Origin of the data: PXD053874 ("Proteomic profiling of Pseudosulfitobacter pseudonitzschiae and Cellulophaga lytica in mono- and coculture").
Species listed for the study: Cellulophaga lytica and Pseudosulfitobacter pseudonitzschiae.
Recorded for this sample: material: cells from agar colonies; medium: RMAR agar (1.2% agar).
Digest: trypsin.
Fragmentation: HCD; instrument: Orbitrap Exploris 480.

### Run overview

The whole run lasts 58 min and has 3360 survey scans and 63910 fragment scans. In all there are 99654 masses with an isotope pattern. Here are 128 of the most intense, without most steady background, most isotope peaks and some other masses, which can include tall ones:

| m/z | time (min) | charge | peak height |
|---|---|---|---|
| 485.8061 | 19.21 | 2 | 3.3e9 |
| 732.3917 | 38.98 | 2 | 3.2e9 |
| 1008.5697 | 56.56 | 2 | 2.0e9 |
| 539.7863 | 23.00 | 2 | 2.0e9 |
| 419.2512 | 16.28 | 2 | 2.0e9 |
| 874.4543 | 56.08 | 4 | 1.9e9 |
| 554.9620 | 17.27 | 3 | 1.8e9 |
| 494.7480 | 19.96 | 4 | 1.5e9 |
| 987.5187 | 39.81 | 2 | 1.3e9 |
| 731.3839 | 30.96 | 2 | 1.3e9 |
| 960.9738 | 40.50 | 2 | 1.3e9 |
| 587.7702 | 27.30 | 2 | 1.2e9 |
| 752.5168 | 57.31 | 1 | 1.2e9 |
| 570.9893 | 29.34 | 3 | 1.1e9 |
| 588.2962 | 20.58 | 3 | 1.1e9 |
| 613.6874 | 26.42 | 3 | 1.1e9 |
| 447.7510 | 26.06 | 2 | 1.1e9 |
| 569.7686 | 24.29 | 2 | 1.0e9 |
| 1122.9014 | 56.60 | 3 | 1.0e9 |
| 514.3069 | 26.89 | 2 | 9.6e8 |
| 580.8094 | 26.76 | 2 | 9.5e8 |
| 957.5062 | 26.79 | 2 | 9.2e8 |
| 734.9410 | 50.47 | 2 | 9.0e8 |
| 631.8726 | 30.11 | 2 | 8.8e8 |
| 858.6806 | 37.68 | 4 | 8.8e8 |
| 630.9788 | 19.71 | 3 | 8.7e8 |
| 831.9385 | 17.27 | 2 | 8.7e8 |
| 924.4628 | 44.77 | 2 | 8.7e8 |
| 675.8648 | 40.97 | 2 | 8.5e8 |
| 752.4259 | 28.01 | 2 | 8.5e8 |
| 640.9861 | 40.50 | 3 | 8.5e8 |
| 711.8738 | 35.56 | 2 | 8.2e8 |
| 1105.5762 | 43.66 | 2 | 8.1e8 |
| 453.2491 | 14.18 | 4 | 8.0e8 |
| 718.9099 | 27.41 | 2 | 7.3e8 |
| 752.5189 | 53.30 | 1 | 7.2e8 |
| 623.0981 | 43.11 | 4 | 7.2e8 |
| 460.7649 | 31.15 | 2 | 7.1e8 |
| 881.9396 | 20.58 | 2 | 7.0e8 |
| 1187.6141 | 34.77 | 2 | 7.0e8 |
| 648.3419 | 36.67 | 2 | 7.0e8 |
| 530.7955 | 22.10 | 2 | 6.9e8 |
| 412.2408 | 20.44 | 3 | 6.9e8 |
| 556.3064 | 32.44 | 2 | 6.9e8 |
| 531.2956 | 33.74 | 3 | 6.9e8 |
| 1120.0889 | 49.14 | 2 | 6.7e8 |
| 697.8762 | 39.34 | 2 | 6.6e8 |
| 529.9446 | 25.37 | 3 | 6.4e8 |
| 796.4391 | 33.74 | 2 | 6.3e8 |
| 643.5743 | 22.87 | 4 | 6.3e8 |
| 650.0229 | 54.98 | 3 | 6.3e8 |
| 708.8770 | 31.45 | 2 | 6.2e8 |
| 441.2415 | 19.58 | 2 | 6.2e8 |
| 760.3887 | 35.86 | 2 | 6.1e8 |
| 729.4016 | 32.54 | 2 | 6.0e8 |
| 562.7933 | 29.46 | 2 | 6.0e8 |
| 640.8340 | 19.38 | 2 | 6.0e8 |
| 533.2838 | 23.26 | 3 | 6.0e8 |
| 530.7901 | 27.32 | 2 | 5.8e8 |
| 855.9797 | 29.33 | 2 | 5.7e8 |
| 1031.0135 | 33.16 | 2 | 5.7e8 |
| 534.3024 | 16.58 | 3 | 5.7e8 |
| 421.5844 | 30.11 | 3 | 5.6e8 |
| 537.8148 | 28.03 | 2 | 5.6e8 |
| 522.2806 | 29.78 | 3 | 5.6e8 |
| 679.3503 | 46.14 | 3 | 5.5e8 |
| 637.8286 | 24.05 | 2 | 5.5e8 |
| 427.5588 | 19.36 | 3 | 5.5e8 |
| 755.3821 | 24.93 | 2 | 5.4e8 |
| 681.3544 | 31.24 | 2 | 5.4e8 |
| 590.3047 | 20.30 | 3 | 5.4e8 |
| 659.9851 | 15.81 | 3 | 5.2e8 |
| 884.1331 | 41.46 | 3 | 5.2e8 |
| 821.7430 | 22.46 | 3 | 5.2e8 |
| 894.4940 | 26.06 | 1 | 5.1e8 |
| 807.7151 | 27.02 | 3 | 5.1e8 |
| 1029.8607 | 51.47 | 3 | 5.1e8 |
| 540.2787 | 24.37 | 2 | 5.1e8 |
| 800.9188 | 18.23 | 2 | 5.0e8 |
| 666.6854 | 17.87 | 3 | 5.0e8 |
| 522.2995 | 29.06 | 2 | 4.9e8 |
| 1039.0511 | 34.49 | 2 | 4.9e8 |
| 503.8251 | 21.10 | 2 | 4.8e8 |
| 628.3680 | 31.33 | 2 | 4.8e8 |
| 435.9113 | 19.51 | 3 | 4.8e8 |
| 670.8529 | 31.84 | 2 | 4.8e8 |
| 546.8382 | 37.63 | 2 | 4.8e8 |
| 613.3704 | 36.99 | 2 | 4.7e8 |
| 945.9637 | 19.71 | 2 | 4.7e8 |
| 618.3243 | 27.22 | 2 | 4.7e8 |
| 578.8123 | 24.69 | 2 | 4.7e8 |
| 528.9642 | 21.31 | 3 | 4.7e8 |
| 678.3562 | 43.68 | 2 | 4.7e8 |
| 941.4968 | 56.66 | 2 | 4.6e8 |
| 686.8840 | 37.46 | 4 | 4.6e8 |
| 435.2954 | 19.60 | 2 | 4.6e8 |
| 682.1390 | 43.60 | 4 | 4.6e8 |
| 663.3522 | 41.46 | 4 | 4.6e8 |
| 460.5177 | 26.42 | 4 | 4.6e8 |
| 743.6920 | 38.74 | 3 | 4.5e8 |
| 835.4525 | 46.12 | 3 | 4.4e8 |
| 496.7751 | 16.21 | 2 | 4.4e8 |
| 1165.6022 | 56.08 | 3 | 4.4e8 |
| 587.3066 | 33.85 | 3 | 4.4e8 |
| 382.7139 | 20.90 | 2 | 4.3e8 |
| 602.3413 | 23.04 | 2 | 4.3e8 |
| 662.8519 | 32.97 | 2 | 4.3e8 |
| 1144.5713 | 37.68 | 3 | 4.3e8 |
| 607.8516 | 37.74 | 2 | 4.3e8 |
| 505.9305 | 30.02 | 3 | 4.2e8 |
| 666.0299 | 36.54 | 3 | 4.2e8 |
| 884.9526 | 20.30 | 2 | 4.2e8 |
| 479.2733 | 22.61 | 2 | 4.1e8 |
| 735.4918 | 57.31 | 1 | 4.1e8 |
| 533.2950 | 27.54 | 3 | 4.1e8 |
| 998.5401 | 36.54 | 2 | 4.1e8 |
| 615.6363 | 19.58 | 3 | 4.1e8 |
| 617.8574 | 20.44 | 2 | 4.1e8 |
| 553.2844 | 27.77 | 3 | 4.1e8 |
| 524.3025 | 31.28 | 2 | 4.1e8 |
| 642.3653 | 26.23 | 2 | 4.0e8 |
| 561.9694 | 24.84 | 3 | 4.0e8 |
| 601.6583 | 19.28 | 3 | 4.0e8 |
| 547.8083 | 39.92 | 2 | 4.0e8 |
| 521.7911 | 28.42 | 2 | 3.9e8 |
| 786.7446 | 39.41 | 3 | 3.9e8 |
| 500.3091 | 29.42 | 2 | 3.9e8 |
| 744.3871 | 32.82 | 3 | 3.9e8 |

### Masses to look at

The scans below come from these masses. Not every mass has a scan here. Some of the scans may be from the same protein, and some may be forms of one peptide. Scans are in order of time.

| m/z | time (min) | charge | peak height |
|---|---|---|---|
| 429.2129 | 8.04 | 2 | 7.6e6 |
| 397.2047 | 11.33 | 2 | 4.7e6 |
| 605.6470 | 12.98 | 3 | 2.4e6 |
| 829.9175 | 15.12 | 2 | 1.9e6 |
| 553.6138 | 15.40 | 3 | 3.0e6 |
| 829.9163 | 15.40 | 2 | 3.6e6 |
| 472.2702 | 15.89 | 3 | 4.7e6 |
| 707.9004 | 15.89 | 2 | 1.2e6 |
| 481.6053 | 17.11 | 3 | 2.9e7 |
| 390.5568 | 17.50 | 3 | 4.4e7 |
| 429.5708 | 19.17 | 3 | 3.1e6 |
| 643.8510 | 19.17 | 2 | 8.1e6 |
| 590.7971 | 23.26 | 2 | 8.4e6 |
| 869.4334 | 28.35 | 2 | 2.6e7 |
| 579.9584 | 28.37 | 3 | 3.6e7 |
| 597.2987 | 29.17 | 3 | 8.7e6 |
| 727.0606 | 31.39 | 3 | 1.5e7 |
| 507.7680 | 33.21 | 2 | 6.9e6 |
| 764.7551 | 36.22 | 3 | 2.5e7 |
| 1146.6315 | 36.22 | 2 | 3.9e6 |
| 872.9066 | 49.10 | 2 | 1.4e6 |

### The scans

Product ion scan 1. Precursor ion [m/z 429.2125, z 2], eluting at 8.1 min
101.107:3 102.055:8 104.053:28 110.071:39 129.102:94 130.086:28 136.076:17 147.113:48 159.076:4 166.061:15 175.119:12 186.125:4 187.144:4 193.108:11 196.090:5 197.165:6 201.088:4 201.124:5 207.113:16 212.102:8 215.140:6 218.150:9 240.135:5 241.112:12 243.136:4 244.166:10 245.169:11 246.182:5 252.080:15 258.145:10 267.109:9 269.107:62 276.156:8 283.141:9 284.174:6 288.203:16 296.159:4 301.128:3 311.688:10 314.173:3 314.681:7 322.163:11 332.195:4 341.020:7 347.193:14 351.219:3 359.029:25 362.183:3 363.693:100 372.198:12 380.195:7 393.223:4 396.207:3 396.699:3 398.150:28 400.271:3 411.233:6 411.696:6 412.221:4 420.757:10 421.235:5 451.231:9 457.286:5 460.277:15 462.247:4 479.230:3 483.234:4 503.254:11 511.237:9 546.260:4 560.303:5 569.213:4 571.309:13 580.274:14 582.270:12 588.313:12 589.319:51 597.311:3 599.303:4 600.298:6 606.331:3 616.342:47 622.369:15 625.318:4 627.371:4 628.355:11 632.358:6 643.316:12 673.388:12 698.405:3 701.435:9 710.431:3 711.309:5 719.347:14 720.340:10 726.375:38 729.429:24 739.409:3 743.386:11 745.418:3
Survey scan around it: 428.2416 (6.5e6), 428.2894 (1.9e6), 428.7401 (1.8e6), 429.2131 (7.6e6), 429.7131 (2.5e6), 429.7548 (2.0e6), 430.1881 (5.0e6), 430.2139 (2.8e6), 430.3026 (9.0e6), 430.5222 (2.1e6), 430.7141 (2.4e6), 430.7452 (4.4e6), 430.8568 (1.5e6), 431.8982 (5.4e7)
Peak identities:
mz,ion
147.113,y1 +K
276.156,y2 +E
347.193,y3 +A
460.277,y4 +I
589.319,y5 +E
726.375,y6 +H
363.693,y6++
269.107,b2 +MH
398.150,b3 +E
511.237,b4 +I
582.270,b5 +A
711.309,b6 +E
129.102,y1-H2O
130.086,y1-NH3
258.145,y2-H2O
571.309,y5-H2O
241.112,a2
201.088,internal-AE
215.140,internal-EI-CO
243.136,internal-EI
267.109,internal-HE
296.159,internal-EIA-H2O
314.173,internal-EIA
362.183,internal-HEI-H2O
380.195,internal-HEI
451.231,internal-HEIA
101.107,K immonium
102.055,E immonium
104.053,M immonium
110.071,H immonium
Best candidate: MHEIAEK, almost certain
From: (P)ppGpp synthetase I, SpoT/RelA (Celly_0277, F0RH74)

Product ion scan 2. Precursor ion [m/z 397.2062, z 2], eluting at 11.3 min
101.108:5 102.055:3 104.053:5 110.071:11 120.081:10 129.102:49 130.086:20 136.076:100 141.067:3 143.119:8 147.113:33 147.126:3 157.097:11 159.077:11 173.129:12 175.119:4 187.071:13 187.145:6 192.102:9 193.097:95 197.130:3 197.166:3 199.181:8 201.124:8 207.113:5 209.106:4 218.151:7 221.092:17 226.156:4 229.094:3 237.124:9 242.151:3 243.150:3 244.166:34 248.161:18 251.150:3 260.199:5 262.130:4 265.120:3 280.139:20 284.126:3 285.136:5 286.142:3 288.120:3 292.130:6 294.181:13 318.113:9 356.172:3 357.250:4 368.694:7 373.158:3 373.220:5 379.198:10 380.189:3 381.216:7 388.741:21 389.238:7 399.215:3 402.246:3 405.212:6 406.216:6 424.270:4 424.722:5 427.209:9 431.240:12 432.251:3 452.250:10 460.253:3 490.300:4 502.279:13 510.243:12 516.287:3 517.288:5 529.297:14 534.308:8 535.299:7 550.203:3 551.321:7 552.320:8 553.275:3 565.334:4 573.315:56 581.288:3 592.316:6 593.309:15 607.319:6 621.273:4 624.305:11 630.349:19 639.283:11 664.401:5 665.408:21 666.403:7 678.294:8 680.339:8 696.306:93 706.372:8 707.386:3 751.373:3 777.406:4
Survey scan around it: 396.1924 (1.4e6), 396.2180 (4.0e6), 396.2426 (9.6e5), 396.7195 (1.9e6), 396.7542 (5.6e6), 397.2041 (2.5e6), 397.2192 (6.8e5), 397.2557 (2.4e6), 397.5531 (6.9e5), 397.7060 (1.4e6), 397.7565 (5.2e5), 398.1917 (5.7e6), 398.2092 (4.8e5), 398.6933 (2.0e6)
Peak identities:
mz,ion
147.113,y1 +K
294.181,y2 +F
431.240,y3 +H
502.279,y4 +A
573.315,y5 +A
368.694,y6++ +Y
221.092,b2 +GY
292.130,b3 +A
129.102,y1-H2O
130.086,y1-NH3
193.097,a2
280.139,internal-AAH
356.172,internal-AHF
427.209,internal-AAHF
101.108,K immonium
110.071,H immonium
120.081,F immonium
136.076,Y immonium
Best candidate: GYAAHFK, highly likely
From: (P)ppGpp synthetase I, SpoT/RelA (Celly_0277, F0RH74)
Likely co-fragmented peptide: VGEMMTK [z=2] - b2 157.097, y2 248.161, b3 286.142, y3 379.198, y4 510.243, y5 639.283, y6 696.306

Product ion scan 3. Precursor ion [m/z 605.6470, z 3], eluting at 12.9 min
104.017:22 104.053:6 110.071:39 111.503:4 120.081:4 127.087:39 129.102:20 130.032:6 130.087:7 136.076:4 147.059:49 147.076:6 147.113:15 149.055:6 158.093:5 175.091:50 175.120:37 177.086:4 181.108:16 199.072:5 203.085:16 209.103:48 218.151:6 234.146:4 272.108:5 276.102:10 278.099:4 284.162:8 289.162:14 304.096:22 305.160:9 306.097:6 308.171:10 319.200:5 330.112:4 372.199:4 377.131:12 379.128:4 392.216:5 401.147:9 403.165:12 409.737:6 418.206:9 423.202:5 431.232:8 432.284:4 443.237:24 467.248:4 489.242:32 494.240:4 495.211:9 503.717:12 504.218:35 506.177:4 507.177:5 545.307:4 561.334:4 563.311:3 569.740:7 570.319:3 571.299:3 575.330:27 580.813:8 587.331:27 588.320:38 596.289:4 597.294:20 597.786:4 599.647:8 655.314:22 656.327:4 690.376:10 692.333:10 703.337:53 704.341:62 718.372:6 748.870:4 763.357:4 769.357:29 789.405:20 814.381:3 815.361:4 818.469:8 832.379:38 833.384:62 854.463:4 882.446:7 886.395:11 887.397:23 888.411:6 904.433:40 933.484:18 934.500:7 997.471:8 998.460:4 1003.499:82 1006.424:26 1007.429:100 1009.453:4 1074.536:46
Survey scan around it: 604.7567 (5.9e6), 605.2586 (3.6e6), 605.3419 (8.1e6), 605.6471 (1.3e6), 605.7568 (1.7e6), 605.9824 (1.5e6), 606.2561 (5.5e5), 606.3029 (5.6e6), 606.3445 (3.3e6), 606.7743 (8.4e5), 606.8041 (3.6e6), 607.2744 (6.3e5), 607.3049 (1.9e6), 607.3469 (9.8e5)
Peak identities:
mz,ion
147.113,y1 +K
218.151,y2 +A
319.200,y3 +T
432.284,y4 +I
561.334,y5 +E
690.376,y6 +E
818.469,y7 +K
409.737,y7++
933.484,y8 +D
467.248,y8++
580.813,y10++ +NI
372.199,b3 +RNT
443.237,b4 +A
655.314,b6 +PD
769.357,b7 +N
882.446,b8 +I
997.471,b9 +D
692.333,b12++ +KEE
748.870,b13++ +I
129.102,y1-H2O
130.087,y1-NH3
599.647,p-H2O+++
Best candidate: RNTAPDNIDKEEITAK, highly likely
From: (P)ppGpp synthetase I, SpoT/RelA (Celly_0277, F0RH74)
Likely co-fragmented peptide: HAVDAINQGMR [z=2] - y1 175.120, b2 209.103, b3 308.171, b4 423.202, b5 494.240, y6 718.372, y7 789.405, y8 904.433, y9 1003.499, y10 1074.536

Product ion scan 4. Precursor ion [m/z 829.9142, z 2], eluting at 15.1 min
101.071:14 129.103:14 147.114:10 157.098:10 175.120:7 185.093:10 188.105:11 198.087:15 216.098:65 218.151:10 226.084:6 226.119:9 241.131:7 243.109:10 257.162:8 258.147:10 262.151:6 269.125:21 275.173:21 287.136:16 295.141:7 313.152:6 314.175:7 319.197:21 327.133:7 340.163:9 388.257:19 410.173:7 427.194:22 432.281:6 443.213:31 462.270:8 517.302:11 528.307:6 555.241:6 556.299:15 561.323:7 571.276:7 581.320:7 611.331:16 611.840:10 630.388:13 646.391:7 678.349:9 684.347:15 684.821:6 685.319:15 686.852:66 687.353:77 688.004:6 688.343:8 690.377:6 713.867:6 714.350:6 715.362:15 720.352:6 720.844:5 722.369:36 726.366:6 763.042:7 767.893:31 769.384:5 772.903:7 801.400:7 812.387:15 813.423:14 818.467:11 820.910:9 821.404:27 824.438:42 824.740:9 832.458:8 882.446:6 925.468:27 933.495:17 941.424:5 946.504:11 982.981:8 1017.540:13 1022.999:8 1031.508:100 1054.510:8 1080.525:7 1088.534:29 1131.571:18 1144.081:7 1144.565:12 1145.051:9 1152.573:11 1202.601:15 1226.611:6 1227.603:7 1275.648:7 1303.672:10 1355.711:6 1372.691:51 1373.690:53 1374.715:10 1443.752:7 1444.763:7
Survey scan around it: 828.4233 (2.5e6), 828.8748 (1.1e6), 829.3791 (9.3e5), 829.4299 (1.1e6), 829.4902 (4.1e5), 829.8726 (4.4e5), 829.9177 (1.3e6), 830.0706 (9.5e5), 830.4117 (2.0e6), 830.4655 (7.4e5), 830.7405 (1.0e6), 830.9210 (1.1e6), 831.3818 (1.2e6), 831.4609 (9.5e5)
Against scan 3, this peptide measures about 156.11 Da lighter. Recurring here: scan 3's y1, y2, y3, y4, y5, y6, y7 and y8. Moved by the same mass: scan 3's b3 to 216.098 (b2 here), b4 to 287.136 (b3 here).
Peak identities:
mz,ion
147.114,y1 +K
218.151,y2 +A
319.197,y3 +T
432.281,y4 +I
561.323,y5 +E
690.377,y6 +E
818.467,y7 +K
933.495,y8 +D
1275.648,y11 +DNI
1372.691,y12 +P
686.852,y12++
1443.752,y13 +A
722.369,y13++
772.903,y14++ +T
216.098,b2 +NT
287.136,b3 +A
129.103,y1-H2O
678.349,y12-NH3++
713.867,y13-NH3++
198.087,b2-H2O
269.125,b3-H2O
188.105,a2
820.910,p-H2O++
821.404,p-NH3++
327.133,internal-PDN
555.241,internal-PDNID
687.353,y12++ isotope
1373.690,y12 isotope
1444.763,y13 isotope
Best candidate: NTAPDNIDKEEITAK, almost certain
From: (P)ppGpp synthetase I, SpoT/RelA (Celly_0277, F0RH74)

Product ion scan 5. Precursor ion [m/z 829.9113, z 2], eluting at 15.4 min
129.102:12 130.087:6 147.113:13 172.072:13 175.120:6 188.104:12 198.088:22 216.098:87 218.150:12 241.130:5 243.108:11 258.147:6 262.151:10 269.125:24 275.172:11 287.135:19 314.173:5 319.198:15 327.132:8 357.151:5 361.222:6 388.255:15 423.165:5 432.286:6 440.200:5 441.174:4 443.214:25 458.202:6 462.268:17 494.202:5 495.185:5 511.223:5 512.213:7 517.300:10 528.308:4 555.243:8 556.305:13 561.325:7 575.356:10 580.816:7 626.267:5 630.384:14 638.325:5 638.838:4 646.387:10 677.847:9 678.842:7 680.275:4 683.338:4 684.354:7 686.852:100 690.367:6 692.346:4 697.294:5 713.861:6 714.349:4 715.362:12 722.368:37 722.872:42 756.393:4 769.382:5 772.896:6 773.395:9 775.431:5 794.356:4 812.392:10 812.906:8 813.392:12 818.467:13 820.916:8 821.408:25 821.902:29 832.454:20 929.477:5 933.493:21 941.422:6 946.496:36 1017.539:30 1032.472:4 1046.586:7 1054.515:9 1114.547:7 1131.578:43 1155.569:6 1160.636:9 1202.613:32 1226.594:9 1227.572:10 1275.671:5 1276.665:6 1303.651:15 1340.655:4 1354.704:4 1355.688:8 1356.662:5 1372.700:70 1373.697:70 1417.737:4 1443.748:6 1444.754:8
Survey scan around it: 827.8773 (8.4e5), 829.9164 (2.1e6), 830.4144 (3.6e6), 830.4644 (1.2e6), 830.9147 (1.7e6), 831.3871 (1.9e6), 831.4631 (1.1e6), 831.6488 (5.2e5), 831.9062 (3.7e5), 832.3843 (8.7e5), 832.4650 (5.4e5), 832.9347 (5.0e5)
Same precursor as scan 4 and at about the same time. The peaks in common include that scan's y6, y7, y8, y12, y12++, y13, y13++ and y14++.
Peak identities:
mz,ion
147.113,y1 +K
218.150,y2 +A
319.198,y3 +T
432.286,y4 +I
561.325,y5 +E
690.367,y6 +E
818.467,y7 +K
933.493,y8 +D
1046.586,y9 +I
1160.636,y10 +N
580.816,y10++
638.325,y11++ +D
1372.700,y12 +P
686.852,y12++
1443.748,y13 +A
722.368,y13++
772.896,y14++ +T
216.098,b2 +NT
287.135,b3 +A
1227.572,b11
1340.655,b12 +I
129.102,y1-H2O
130.087,y1-NH3
1354.704,y12-H2O
1355.688,y12-NH3
677.847,y12-H2O++
713.861,y13-NH3++
198.088,b2-H2O
269.125,b3-H2O
188.104,a2
820.916,p-H2O++
821.408,p-NH3++
258.147,internal-KE
327.132,internal-PDN
555.243,internal-PDNID
683.338,internal-PDNIDK
722.872,y13++ isotope
773.395,y14++ isotope
821.902,p-NH3++ isotope
1373.697,y12 isotope
1444.754,y13 isotope
Best candidate: NTAPDNIDKEEITAK, highly likely
From: (P)ppGpp synthetase I, SpoT/RelA (Celly_0277, F0RH74)

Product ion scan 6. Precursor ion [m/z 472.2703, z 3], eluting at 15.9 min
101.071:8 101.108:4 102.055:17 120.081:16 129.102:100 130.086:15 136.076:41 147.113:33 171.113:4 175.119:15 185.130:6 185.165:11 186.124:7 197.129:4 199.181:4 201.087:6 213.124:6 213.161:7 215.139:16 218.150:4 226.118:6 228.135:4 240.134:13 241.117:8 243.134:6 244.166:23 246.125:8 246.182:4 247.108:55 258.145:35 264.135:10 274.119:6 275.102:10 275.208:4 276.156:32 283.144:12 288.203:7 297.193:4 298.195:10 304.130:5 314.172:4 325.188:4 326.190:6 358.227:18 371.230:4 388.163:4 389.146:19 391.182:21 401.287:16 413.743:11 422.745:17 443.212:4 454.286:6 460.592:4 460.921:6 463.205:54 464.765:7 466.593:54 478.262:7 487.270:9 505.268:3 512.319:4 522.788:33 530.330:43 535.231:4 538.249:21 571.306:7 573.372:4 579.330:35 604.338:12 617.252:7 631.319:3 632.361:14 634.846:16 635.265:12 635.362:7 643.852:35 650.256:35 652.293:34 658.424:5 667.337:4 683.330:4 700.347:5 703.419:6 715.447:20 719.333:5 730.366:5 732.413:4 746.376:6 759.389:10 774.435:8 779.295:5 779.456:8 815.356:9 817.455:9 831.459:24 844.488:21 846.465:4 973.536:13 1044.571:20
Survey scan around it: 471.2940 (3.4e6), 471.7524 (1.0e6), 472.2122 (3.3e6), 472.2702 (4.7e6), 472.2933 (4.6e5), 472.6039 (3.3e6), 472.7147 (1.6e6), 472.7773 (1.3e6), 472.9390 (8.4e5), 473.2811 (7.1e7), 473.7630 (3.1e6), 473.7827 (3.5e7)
Peak identities:
mz,ion
175.119,y1 +R
288.203,y2 +L
401.287,y3 +I
530.330,y4 +E
658.424,y5 +K
715.447,y6 +G
358.227,y6++
844.488,y7 +E
422.745,y7++
973.536,y8 +E
487.270,y8++
1044.571,y9 +A
522.788,y9++
579.330,y10++ +I
643.852,y11++ +E
258.145,b2 +KE
371.230,b3 +I
571.306,b5 +AE
700.347,b6 +E
512.319,y4-H2O
413.743,y7-H2O++
478.262,y8-H2O++
634.846,y11-H2O++
240.134,b2-H2O
241.117,b2-NH3
213.124,b4-NH3++
683.330,b6-NH3
101.108,a1
466.593,p-NH3+++
314.172,internal-EIA
443.212,internal-EIAE
102.055,E immonium
Best candidate: KEIAEEGKEILR, almost certain
From: (P)ppGpp synthetase I, SpoT/RelA (Celly_0277, F0RH74)

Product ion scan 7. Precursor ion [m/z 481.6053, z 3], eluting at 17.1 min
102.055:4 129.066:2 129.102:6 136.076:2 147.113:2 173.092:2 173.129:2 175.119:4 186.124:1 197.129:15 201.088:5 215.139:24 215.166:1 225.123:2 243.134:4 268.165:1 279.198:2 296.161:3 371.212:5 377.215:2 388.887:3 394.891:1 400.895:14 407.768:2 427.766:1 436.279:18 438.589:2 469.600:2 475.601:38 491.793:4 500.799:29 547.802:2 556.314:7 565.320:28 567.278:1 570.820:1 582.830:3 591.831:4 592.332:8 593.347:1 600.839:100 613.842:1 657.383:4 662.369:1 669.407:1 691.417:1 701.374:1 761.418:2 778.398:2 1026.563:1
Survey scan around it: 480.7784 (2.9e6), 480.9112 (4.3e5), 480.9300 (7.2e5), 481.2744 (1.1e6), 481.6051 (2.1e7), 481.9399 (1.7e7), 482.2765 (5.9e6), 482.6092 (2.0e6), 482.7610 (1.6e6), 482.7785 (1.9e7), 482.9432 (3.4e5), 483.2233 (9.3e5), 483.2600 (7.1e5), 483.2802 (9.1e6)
Peak identities:
mz,ion
175.119,y1 +R
279.198,y4++ +ILR
407.768,y6++ +KE
436.279,y7++ +G
500.799,y8++ +E
565.320,y9++ +E
377.215,y9+++
600.839,y10++ +A
400.895,y10+++
657.383,y11++ +I
438.589,y11+++
243.134,b2 +EI
669.407,y5-NH3
427.766,y7-NH3++
491.793,y8-H2O++
556.314,y9-H2O++
591.831,y10-H2O++
592.332,y10-NH3++
225.123,b2-H2O
296.161,b3-H2O
102.055,a1
215.139,a2
475.601,p-H2O+++
173.092,internal-AE-CO
186.124,internal-GK
201.088,internal-AE
Best candidate: EIAEEGKEILRR, almost certain
From: (P)ppGpp synthetase I, SpoT/RelA (Celly_0277, F0RH74)

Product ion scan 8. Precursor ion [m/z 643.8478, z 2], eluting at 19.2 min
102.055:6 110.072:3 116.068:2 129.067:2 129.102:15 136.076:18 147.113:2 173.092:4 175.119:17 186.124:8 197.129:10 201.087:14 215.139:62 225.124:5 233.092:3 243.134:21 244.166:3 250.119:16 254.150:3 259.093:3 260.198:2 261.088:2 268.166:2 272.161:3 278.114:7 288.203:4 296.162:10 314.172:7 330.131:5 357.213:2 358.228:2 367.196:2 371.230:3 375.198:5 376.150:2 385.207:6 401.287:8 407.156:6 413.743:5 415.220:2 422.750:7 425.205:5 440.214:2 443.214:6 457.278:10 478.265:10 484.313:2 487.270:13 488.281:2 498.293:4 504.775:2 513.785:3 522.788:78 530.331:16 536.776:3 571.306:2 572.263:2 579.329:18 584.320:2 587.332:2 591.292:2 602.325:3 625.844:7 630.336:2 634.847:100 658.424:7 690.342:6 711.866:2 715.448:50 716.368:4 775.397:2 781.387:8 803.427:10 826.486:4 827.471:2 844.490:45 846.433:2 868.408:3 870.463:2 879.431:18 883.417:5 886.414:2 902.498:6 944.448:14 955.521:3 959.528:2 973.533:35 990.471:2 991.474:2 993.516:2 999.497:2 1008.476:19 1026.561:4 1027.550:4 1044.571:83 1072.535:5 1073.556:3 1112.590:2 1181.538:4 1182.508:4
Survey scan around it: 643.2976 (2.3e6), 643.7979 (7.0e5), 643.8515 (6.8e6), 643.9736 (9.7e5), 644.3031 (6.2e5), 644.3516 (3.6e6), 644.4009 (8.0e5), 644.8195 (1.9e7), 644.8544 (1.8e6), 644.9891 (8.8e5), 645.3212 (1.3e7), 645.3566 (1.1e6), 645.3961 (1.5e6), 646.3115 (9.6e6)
Against scan 6, the neutral mass is about 128.11 Da lighter. The peaks in common include that scan's y6++, y7, y7++, y8, y8++, y9, y9++ and y10++.
Peak identities:
mz,ion
175.119,y1 +R
288.203,y2 +L
401.287,y3 +I
530.331,y4 +E
658.424,y5 +K
715.448,y6 +G
358.228,y6++
844.490,y7 +E
422.750,y7++
973.533,y8 +E
487.270,y8++
1044.571,y9 +A
522.788,y9++
579.329,y10++ +I
243.134,b2 +EI
314.172,b3 +A
443.214,b4 +E
886.414,b8
999.497,b9 +I
1112.590,b10 +L
826.486,y7-H2O
827.471,y7-NH3
413.743,y7-H2O++
955.521,y8-H2O
478.265,y8-H2O++
1026.561,y9-H2O
1027.550,y9-NH3
513.785,y9-H2O++
225.124,b2-H2O
296.162,b3-H2O
425.205,b4-H2O
868.408,b8-H2O
102.055,a1
215.139,a2
415.220,a4
634.847,p-H2O++
173.092,internal-AE-CO
186.124,internal-GK
201.087,internal-AE
259.093,internal-EE
330.131,internal-AEE
371.230,internal-KEI
484.313,internal-KEIL
Best candidate: EIAEEGKEILR, highly likely
From: (P)ppGpp synthetase I, SpoT/RelA (Celly_0277, F0RH74)

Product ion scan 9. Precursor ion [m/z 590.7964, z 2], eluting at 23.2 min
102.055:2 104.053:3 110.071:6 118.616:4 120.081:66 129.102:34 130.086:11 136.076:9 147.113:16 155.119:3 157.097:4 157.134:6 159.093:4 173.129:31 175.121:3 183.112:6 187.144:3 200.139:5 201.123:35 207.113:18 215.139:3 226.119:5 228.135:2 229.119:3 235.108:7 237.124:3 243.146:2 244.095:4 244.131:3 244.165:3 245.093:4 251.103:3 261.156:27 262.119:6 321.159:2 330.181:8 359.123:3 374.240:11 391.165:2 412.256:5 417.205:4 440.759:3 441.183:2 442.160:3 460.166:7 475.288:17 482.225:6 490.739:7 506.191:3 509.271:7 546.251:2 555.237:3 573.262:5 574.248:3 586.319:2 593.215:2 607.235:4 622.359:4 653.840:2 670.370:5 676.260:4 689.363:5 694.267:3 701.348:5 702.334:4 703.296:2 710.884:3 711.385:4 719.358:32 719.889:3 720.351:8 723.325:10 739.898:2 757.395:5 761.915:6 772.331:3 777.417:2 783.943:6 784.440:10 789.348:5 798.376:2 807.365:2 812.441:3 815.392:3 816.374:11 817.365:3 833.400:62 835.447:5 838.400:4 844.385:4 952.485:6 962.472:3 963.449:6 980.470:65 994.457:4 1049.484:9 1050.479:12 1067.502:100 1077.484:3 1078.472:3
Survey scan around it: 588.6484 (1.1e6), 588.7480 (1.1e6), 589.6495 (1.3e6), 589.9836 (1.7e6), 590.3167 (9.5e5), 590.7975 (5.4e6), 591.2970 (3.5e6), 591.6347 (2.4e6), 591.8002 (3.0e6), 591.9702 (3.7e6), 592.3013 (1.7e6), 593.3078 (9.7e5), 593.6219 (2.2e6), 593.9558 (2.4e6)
Peak identities:
mz,ion
147.113,y1 +K
261.156,y2 +N
374.240,y3 +I
475.288,y4 +T
719.358,y6 +ED
833.400,y7 +N
417.205,y7++
980.470,y8 +F
490.739,y8++
1067.502,y9 +S
201.123,b2 +IS
129.102,y1-H2O
130.086,y1-NH3
243.146,y2-H2O
244.131,y2-NH3
701.348,y6-H2O
702.334,y6-NH3
815.392,y7-H2O
816.374,y7-NH3
963.449,y8-NH3
482.225,y8-NH3++
1049.484,y9-H2O
1050.479,y9-NH3
183.112,b2-H2O
330.181,b3-H2O
573.262,b5-H2O
574.248,b5-NH3
789.348,b7-H2O
173.129,a2
187.144,internal-TI-CO
200.139,internal-IN-CO
207.113,internal-SF-CO
215.139,internal-TI
228.135,internal-IN
235.108,internal-SF
244.095,internal-NE
262.119,internal-FN
359.123,internal-NED
460.166,internal-NEDT
506.191,internal-FNED
102.055,E immonium
120.081,F immonium
Best candidate: ISFNEDTINK, almost certain
From: (P)ppGpp synthetase I, SpoT/RelA (Celly_0277, F0RH74)

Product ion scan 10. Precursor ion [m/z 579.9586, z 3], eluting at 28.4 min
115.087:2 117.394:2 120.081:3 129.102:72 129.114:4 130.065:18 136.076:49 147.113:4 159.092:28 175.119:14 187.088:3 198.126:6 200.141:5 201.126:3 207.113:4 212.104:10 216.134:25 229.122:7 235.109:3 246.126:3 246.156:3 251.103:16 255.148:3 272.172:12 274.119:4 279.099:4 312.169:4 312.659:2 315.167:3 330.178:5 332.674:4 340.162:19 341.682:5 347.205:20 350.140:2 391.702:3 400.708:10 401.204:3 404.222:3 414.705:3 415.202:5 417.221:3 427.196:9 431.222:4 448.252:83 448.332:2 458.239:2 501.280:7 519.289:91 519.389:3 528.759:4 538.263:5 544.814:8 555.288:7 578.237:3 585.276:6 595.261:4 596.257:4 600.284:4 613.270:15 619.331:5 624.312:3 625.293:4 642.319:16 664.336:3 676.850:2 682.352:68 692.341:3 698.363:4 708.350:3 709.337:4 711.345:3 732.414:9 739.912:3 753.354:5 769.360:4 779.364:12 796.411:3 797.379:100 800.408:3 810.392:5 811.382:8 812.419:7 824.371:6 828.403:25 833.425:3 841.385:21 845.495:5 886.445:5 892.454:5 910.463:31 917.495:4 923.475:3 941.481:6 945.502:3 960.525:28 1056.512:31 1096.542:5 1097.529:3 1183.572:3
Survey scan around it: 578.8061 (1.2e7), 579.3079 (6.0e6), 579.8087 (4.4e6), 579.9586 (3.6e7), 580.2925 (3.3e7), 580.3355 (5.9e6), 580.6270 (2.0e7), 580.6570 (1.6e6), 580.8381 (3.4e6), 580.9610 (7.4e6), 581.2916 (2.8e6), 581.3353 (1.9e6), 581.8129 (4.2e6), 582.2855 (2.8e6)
Peak identities:
mz,ion
175.119,y1 +R
246.156,y2 +A
347.205,y3 +T
448.252,y4 +T
519.289,y5 +A
682.352,y6 +Y
341.682,y6++
797.379,y7 +D
910.463,y8 +L
1096.542,y9 +W
1183.572,y10 +S
216.134,b2 +SK
555.288,b5 +PNQ
642.319,b6 +S
828.403,b7 +W
414.705,b7++
941.481,b8 +L
1056.512,b9 +D
528.759,b9++
330.178,y3-NH3
431.222,y4-NH3
501.280,y5-H2O
664.336,y6-H2O
332.674,y6-H2O++
779.364,y7-H2O
892.454,y8-H2O
753.354,y13-NH3++
198.126,b2-H2O
538.263,b5-NH3
624.312,b6-H2O
625.293,b6-NH3
312.659,b6-H2O++
810.392,b7-H2O
923.475,b8-H2O
800.408,a7
207.113,internal-YA-CO
212.104,internal-PN
235.109,internal-YA
246.126,internal-SW-CO
251.103,internal-DY-CO
274.119,internal-SW
279.099,internal-DY
340.162,internal-PNQ
427.196,internal-PNQS
613.270,internal-PNQSW
129.114,R immonium
136.076,Y immonium
159.092,W immonium
Best candidate: SKPNQSWLDYATTAR, highly likely
From: (P)ppGpp synthetase I, SpoT/RelA (Celly_0277, F0RH74)
Likely co-fragmented peptide: AKDLLEEITK [z=2] - y1 147.113, b2 200.141, b3 315.167, y5 619.331, y6 732.414, y7 845.495, y8 960.525

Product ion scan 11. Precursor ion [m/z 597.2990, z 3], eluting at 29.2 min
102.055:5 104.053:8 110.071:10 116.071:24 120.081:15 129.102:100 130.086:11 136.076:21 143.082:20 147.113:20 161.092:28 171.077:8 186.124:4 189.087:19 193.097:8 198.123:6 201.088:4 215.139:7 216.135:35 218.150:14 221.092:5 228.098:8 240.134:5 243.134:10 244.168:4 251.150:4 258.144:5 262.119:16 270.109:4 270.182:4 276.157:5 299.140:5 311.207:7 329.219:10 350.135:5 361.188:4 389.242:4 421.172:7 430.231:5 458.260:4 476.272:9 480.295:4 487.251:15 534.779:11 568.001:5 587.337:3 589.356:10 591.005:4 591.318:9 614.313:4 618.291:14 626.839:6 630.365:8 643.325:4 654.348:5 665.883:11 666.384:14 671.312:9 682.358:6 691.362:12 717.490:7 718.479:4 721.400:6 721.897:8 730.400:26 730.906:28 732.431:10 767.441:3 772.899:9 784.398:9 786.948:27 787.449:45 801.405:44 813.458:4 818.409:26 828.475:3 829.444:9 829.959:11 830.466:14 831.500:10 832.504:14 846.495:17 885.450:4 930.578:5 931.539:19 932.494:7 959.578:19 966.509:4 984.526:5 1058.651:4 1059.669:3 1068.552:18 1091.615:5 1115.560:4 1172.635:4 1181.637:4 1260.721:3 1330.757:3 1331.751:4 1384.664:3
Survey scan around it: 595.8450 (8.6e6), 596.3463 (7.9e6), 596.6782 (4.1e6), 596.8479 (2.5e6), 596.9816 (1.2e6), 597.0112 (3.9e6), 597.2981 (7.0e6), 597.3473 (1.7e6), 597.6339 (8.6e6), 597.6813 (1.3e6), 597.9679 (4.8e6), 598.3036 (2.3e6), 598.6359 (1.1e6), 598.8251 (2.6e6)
Peak identities:
mz,ion
147.113,y1 +K
218.150,y2 +A
430.231,y4 +PD
487.251,y5 +G
618.291,y6 +M
818.409,y8 +TV
1068.552,y10 +HI
534.779,y10++
1181.637,y11 +L
591.318,y11++
626.839,y12++ +A
691.362,y13++ +E
772.899,y14++ +Y
801.405,y15++ +G
189.087,b2 +ST
129.102,y1-H2O
130.086,y1-NH3
682.358,y13-H2O++
171.077,b2-H2O
228.098,b3-H2O
161.092,a2
270.109,internal-GPD
350.135,internal-GYE
421.172,internal-GYEA
102.055,E immonium
104.053,M immonium
110.071,H immonium
136.076,Y immonium
Best candidate: STGYEALHITVMGPDAK, almost certain
From: (P)ppGpp synthetase I, SpoT/RelA (Celly_0277, F0RH74)
Likely co-fragmented peptide: SKIEASNVLEKLSLEK [z=3] - b2 216.135, y2 276.157, b3 329.219, y3 389.242, b4 458.260, y4 476.272, y5 589.356, b8 829.444, y7 846.495, y8 959.578, y9 1058.651, y12 1330.757

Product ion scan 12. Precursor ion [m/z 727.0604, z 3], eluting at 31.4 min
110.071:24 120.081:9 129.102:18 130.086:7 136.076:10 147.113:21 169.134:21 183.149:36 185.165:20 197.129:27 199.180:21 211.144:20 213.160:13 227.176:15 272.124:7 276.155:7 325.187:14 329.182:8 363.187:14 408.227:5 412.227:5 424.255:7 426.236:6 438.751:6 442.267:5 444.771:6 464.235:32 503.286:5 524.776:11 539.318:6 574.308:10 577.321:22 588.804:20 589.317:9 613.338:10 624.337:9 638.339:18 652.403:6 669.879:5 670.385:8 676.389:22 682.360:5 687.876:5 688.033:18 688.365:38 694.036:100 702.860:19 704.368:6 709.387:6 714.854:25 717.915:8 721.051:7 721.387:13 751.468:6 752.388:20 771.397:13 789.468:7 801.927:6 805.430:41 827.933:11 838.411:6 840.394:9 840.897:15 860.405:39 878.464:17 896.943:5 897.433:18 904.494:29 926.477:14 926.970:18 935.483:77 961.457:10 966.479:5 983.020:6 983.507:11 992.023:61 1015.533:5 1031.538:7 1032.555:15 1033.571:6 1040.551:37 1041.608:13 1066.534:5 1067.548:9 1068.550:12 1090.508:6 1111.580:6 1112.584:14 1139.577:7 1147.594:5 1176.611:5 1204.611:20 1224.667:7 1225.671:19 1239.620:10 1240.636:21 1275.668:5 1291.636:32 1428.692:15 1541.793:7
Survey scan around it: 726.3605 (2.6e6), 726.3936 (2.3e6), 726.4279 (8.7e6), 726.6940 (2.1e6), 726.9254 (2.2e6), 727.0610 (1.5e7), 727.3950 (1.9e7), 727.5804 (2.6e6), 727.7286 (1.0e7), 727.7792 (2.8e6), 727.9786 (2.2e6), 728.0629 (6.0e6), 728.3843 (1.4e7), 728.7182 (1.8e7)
Peak identities:
mz,ion
147.113,y1 +K
276.155,y2 +E
363.187,y3 +S
464.235,y4 +T
577.321,y5 +I
676.389,y6 +V
805.430,y7 +E
904.494,y8 +V
1032.555,y9 +Q
1204.611,y11 +GD
1291.636,y12 +S
1428.692,y13 +H
714.854,y13++
1541.793,y14 +L
771.397,y14++
827.933,y15++ +I
878.464,y16++ +T
935.483,y17++ +N
992.023,y18++ +L
1040.551,y19++ +P
694.036,y19+++
197.129,b2 +VP
424.255,b4 +LN
751.468,b7 +TIL
444.771,b8++ +H
1147.594,b11 +SGD
574.308,b11++
1275.668,b12 +Q
638.339,b12++
687.876,b13++ +V
752.388,b14++ +E
801.927,b15++ +V
129.102,y1-H2O
130.086,y1-NH3
1015.533,y9-NH3
926.477,y17-H2O++
926.970,y17-NH3++
983.020,y18-H2O++
983.507,y18-NH3++
1031.538,y19-H2O++
169.134,a2
721.051,p-H2O+++
721.387,p-NH3+++
183.149,internal-PL-CO
185.165,internal-VI-CO
199.180,internal-IL-CO
211.144,internal-PL
213.160,internal-VI
227.176,internal-IL
325.187,internal-PLN
329.182,internal-LNT
426.236,internal-PLNT
442.267,internal-LNTI
539.318,internal-PLNTI
652.403,internal-PLNTIL
110.071,H immonium
Best candidate: VPLNTILHSGDQVEVITSEK, almost certain
From: (P)ppGpp synthetase I, SpoT/RelA (Celly_0277, F0RH74)

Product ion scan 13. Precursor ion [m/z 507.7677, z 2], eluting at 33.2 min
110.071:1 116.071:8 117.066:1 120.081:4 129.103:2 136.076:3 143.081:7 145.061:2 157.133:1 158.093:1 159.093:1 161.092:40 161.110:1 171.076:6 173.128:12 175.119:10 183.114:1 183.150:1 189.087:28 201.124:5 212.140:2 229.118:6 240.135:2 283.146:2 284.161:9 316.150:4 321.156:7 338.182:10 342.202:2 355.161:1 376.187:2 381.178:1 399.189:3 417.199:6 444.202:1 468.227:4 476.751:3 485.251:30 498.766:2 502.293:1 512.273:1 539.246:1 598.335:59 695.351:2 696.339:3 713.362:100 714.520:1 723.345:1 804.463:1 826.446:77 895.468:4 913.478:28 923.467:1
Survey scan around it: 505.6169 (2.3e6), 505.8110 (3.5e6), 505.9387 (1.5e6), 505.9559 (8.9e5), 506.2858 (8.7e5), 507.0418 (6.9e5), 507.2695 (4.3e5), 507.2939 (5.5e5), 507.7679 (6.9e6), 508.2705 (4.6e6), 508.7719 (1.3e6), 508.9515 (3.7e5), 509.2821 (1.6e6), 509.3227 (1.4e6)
Peak identities:
mz,ion
175.119,y1 +R
338.182,y2 +Y
485.251,y3 +F
598.335,y4 +L
713.362,y5 +D
826.446,y6 +L
913.478,y7 +S
189.087,b2 +TS
417.199,b4 +LD
158.093,y1-NH3
321.156,y2-NH3
468.227,y3-NH3
695.351,y5-H2O
696.339,y5-NH3
895.468,y7-H2O
171.076,b2-H2O
284.161,b3-H2O
399.189,b4-H2O
512.273,b5-H2O
161.092,a2
498.766,p-H2O++
173.128,internal-SL-CO
183.114,internal-SL-H2O
201.124,internal-SL
229.118,internal-LD
316.150,internal-SLD
342.202,internal-LDL
376.187,internal-DLF
539.246,internal-DLFY
120.081,F immonium
136.076,Y immonium
Best candidate: TSLDLFYR, almost certain
From: (P)ppGpp synthetase I, SpoT/RelA (Celly_0277, F0RH74)

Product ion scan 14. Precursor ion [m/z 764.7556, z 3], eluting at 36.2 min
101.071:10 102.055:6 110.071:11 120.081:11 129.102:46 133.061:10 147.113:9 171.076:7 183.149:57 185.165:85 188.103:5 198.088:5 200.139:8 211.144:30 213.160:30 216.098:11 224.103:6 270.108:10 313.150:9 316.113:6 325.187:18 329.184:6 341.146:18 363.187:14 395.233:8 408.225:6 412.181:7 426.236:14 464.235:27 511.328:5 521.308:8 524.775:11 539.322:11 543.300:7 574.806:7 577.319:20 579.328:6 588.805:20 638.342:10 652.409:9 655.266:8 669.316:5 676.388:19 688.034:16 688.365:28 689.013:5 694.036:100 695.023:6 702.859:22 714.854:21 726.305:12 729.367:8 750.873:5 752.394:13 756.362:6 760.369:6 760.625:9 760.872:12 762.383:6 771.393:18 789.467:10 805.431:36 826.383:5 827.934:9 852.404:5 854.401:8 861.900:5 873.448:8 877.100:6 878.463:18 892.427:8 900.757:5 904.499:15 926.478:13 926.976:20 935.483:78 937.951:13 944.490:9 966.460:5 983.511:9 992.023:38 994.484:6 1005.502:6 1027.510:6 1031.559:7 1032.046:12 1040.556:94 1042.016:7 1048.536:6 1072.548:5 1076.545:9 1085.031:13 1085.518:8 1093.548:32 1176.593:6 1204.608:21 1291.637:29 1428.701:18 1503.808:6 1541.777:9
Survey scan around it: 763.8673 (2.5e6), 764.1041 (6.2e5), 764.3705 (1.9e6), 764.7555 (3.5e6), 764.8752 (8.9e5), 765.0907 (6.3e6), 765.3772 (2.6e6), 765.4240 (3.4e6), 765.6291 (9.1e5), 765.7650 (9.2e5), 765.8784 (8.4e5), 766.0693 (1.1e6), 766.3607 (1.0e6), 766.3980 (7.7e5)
Compared with scan 12, the neutral mass is about 113.09 Da heavier. The peaks in common include that scan's y14, y14++, y15++, y16++, y17++, y18++, y19++ and y19+++.
Peak identities:
mz,ion
147.113,y1 +K
363.187,y3 +SE
464.235,y4 +T
577.319,y5 +I
676.388,y6 +V
805.431,y7 +E
904.499,y8 +V
1204.608,y11 +GDQ
1291.637,y12 +S
1428.701,y13 +H
714.854,y13++
1541.777,y14 +L
771.393,y14++
827.934,y15++ +I
878.463,y16++ +T
935.483,y17++ +N
992.023,y18++ +L
1040.556,y19++ +P
694.036,y19+++
213.160,b2 +LV
129.102,y1-H2O
762.383,y14-H2O++
926.478,y17-H2O++
926.976,y17-NH3++
983.511,y18-NH3++
1032.046,y19-NH3++
185.165,a2
183.149,internal-PL-CO
188.103,internal-NT-CO
198.088,internal-NT-H2O
211.144,internal-PL
216.098,internal-NT
325.187,internal-PLN
329.184,internal-LNT
426.236,internal-PLNT
539.322,internal-PLNTI
101.071,Q immonium
102.055,E immonium
110.071,H immonium
Best candidate: LVPLNTILHSGDQVEVITSEK, almost certain
From: (P)ppGpp synthetase I, SpoT/RelA (Celly_0277, F0RH74)

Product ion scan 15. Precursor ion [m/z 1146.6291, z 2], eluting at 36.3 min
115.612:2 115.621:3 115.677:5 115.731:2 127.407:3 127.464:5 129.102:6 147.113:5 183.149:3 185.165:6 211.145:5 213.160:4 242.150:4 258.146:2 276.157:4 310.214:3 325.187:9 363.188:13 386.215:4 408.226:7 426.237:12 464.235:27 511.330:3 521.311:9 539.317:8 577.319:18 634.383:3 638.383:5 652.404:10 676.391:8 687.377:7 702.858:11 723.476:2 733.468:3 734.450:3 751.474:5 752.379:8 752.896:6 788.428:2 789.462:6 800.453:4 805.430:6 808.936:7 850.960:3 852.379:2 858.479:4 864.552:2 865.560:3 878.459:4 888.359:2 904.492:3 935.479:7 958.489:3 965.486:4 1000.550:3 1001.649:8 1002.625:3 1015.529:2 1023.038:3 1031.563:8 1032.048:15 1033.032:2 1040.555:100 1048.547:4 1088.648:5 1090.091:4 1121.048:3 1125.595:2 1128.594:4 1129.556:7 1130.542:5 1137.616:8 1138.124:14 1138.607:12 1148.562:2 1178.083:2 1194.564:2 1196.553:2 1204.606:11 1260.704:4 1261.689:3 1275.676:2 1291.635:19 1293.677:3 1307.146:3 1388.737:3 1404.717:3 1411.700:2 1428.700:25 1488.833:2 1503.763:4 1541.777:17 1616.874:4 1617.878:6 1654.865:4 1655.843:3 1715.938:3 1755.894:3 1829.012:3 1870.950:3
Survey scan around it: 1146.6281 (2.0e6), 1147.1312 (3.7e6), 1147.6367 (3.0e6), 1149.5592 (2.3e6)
The same neutral mass as scan 14, at another charge and at about the same time. Shared peaks include scan 14's y8, y11, y12, y13, y14, y16++, y17++ and y19++.
Peak identities:
mz,ion
147.113,y1 +K
276.157,y2 +E
363.188,y3 +S
464.235,y4 +T
577.319,y5 +I
676.391,y6 +V
805.430,y7 +E
904.492,y8 +V
1204.606,y11 +GDQ
1291.635,y12 +S
1428.700,y13 +H
1541.777,y14 +L
1654.865,y15 +I
1755.894,y16 +T
878.459,y16++
935.479,y17++ +N
1040.555,y19++ +PL
1090.091,y20++ +V
213.160,b2 +LV
310.214,b3 +P
638.383,b6 +LNT
751.474,b7 +I
864.552,b8 +L
1088.648,b10 +HS
1260.704,b12 +GD
1388.737,b13 +Q
1616.874,b15 +VE
808.936,b15++
1715.938,b16 +V
858.479,b16++
1829.012,b17 +I
129.102,y1-H2O
258.146,y2-H2O
1015.529,y9-NH3
1129.556,y10-H2O
1130.542,y10-NH3
1031.563,y19-H2O++
1032.048,y19-NH3++
733.468,b7-H2O
734.450,b7-NH3
1000.550,b19-NH3++
185.165,a2
723.476,a7
1137.616,p-H2O++
1138.124,p-NH3++
183.149,internal-PL-CO
211.145,internal-PL
325.187,internal-PLN
426.237,internal-PLNT
539.317,internal-PLNTI
652.404,internal-PLNTIL
1617.878,b15 isotope
Best candidate: LVPLNTILHSGDQVEVITSEK, almost certain
From: (P)ppGpp synthetase I, SpoT/RelA (Celly_0277, F0RH74)

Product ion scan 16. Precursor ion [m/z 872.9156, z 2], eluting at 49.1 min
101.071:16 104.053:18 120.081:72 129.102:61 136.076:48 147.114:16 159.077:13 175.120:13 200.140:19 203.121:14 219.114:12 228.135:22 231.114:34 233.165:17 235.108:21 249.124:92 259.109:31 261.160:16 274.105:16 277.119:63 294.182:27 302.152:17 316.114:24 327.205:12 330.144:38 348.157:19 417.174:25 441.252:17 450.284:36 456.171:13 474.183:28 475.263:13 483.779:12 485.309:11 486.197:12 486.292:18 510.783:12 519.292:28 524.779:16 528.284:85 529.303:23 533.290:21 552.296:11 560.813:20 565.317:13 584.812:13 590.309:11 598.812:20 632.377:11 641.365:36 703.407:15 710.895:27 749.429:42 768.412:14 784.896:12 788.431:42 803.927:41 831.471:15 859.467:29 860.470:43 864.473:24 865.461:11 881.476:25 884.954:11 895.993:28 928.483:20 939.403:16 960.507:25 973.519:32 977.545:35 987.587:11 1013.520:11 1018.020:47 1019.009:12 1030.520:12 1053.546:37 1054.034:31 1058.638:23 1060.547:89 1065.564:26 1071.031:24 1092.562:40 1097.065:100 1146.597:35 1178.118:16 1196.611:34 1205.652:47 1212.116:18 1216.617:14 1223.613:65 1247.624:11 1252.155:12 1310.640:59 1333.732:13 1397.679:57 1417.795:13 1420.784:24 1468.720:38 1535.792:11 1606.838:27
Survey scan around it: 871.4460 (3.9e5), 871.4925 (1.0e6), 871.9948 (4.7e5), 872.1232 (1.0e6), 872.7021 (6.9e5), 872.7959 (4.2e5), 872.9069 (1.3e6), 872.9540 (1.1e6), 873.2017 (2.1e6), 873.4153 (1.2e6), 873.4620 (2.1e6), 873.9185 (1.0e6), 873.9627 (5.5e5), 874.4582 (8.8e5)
Peak identities:
mz,ion
147.114,y1 +K
294.182,y2 +F
441.252,y3 +F
528.284,y4 +S
641.365,y5 +I
788.431,y6 +F
859.467,y7 +A
973.519,y8 +N
1060.547,y9 +S
1223.613,y10 +Y
1310.640,y11 +S
1397.679,y12 +S
1468.720,y13 +A
277.119,b2 +EF
348.157,b3 +A
129.102,y1-H2O
259.109,b2-H2O
330.144,b3-H2O
417.174,b4-H2O
249.124,a2
120.081,F immonium
136.076,Y immonium
Best candidate: EFASSYSNAFISFFK, almost certain
From: (P)ppGpp synthetase I, SpoT/RelA (Celly_0277, F0RH74)

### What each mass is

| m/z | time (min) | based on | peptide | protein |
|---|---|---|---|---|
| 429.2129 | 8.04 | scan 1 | MHEIAEK | (P)ppGpp synthetase I, SpoT/RelA (F0RH74) |
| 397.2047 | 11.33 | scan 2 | GYAAHFK | (P)ppGpp synthetase I, SpoT/RelA (F0RH74) |
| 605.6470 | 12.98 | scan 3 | RNTAPDNIDKEEITAK | (P)ppGpp synthetase I, SpoT/RelA (F0RH74) |
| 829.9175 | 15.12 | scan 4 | NTAPDNIDKEEITAK | (P)ppGpp synthetase I, SpoT/RelA (F0RH74) |
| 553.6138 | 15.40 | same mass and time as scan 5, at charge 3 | NTAPDNIDKEEITAK | (P)ppGpp synthetase I, SpoT/RelA (F0RH74) |
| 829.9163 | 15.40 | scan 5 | NTAPDNIDKEEITAK | (P)ppGpp synthetase I, SpoT/RelA (F0RH74) |
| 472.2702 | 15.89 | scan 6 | KEIAEEGKEILR | (P)ppGpp synthetase I, SpoT/RelA (F0RH74) |
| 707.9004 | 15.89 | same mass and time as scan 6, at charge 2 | KEIAEEGKEILR | (P)ppGpp synthetase I, SpoT/RelA (F0RH74) |
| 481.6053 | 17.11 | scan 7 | EIAEEGKEILRR | (P)ppGpp synthetase I, SpoT/RelA (F0RH74) |
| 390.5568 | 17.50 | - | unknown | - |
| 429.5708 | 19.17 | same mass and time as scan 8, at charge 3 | EIAEEGKEILR | (P)ppGpp synthetase I, SpoT/RelA (F0RH74) |
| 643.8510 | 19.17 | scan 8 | EIAEEGKEILR | (P)ppGpp synthetase I, SpoT/RelA (F0RH74) |
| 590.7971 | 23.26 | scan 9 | ISFNEDTINK | (P)ppGpp synthetase I, SpoT/RelA (F0RH74) |
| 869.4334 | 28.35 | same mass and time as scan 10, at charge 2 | SKPNQSWLDYATTAR | (P)ppGpp synthetase I, SpoT/RelA (F0RH74) |
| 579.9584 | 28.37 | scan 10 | SKPNQSWLDYATTAR | (P)ppGpp synthetase I, SpoT/RelA (F0RH74) |
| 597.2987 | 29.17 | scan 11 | STGYEALHITVMGPDAK | (P)ppGpp synthetase I, SpoT/RelA (F0RH74) |
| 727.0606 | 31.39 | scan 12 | VPLNTILHSGDQVEVITSEK | (P)ppGpp synthetase I, SpoT/RelA (F0RH74) |
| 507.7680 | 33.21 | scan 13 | TSLDLFYR | (P)ppGpp synthetase I, SpoT/RelA (F0RH74) |
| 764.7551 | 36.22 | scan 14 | LVPLNTILHSGDQVEVITSEK | (P)ppGpp synthetase I, SpoT/RelA (F0RH74) |
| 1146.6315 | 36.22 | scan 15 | LVPLNTILHSGDQVEVITSEK | (P)ppGpp synthetase I, SpoT/RelA (F0RH74) |
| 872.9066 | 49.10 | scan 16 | EFASSYSNAFISFFK | (P)ppGpp synthetase I, SpoT/RelA (F0RH74) |

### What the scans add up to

- Scans 1, 2, 3, 4, 5, 6, 7, 8, 9, 10, 11, 12, 13, 14, 15 and 16: 14 peptides of (P)ppGpp synthetase I, SpoT/RelA (Celly_0277, F0RH74). These scans cover residues 319-335, 346-359, 446-481, 495-507, 514-523, 532-539, 552-566 and 571-586 of its 734 residues.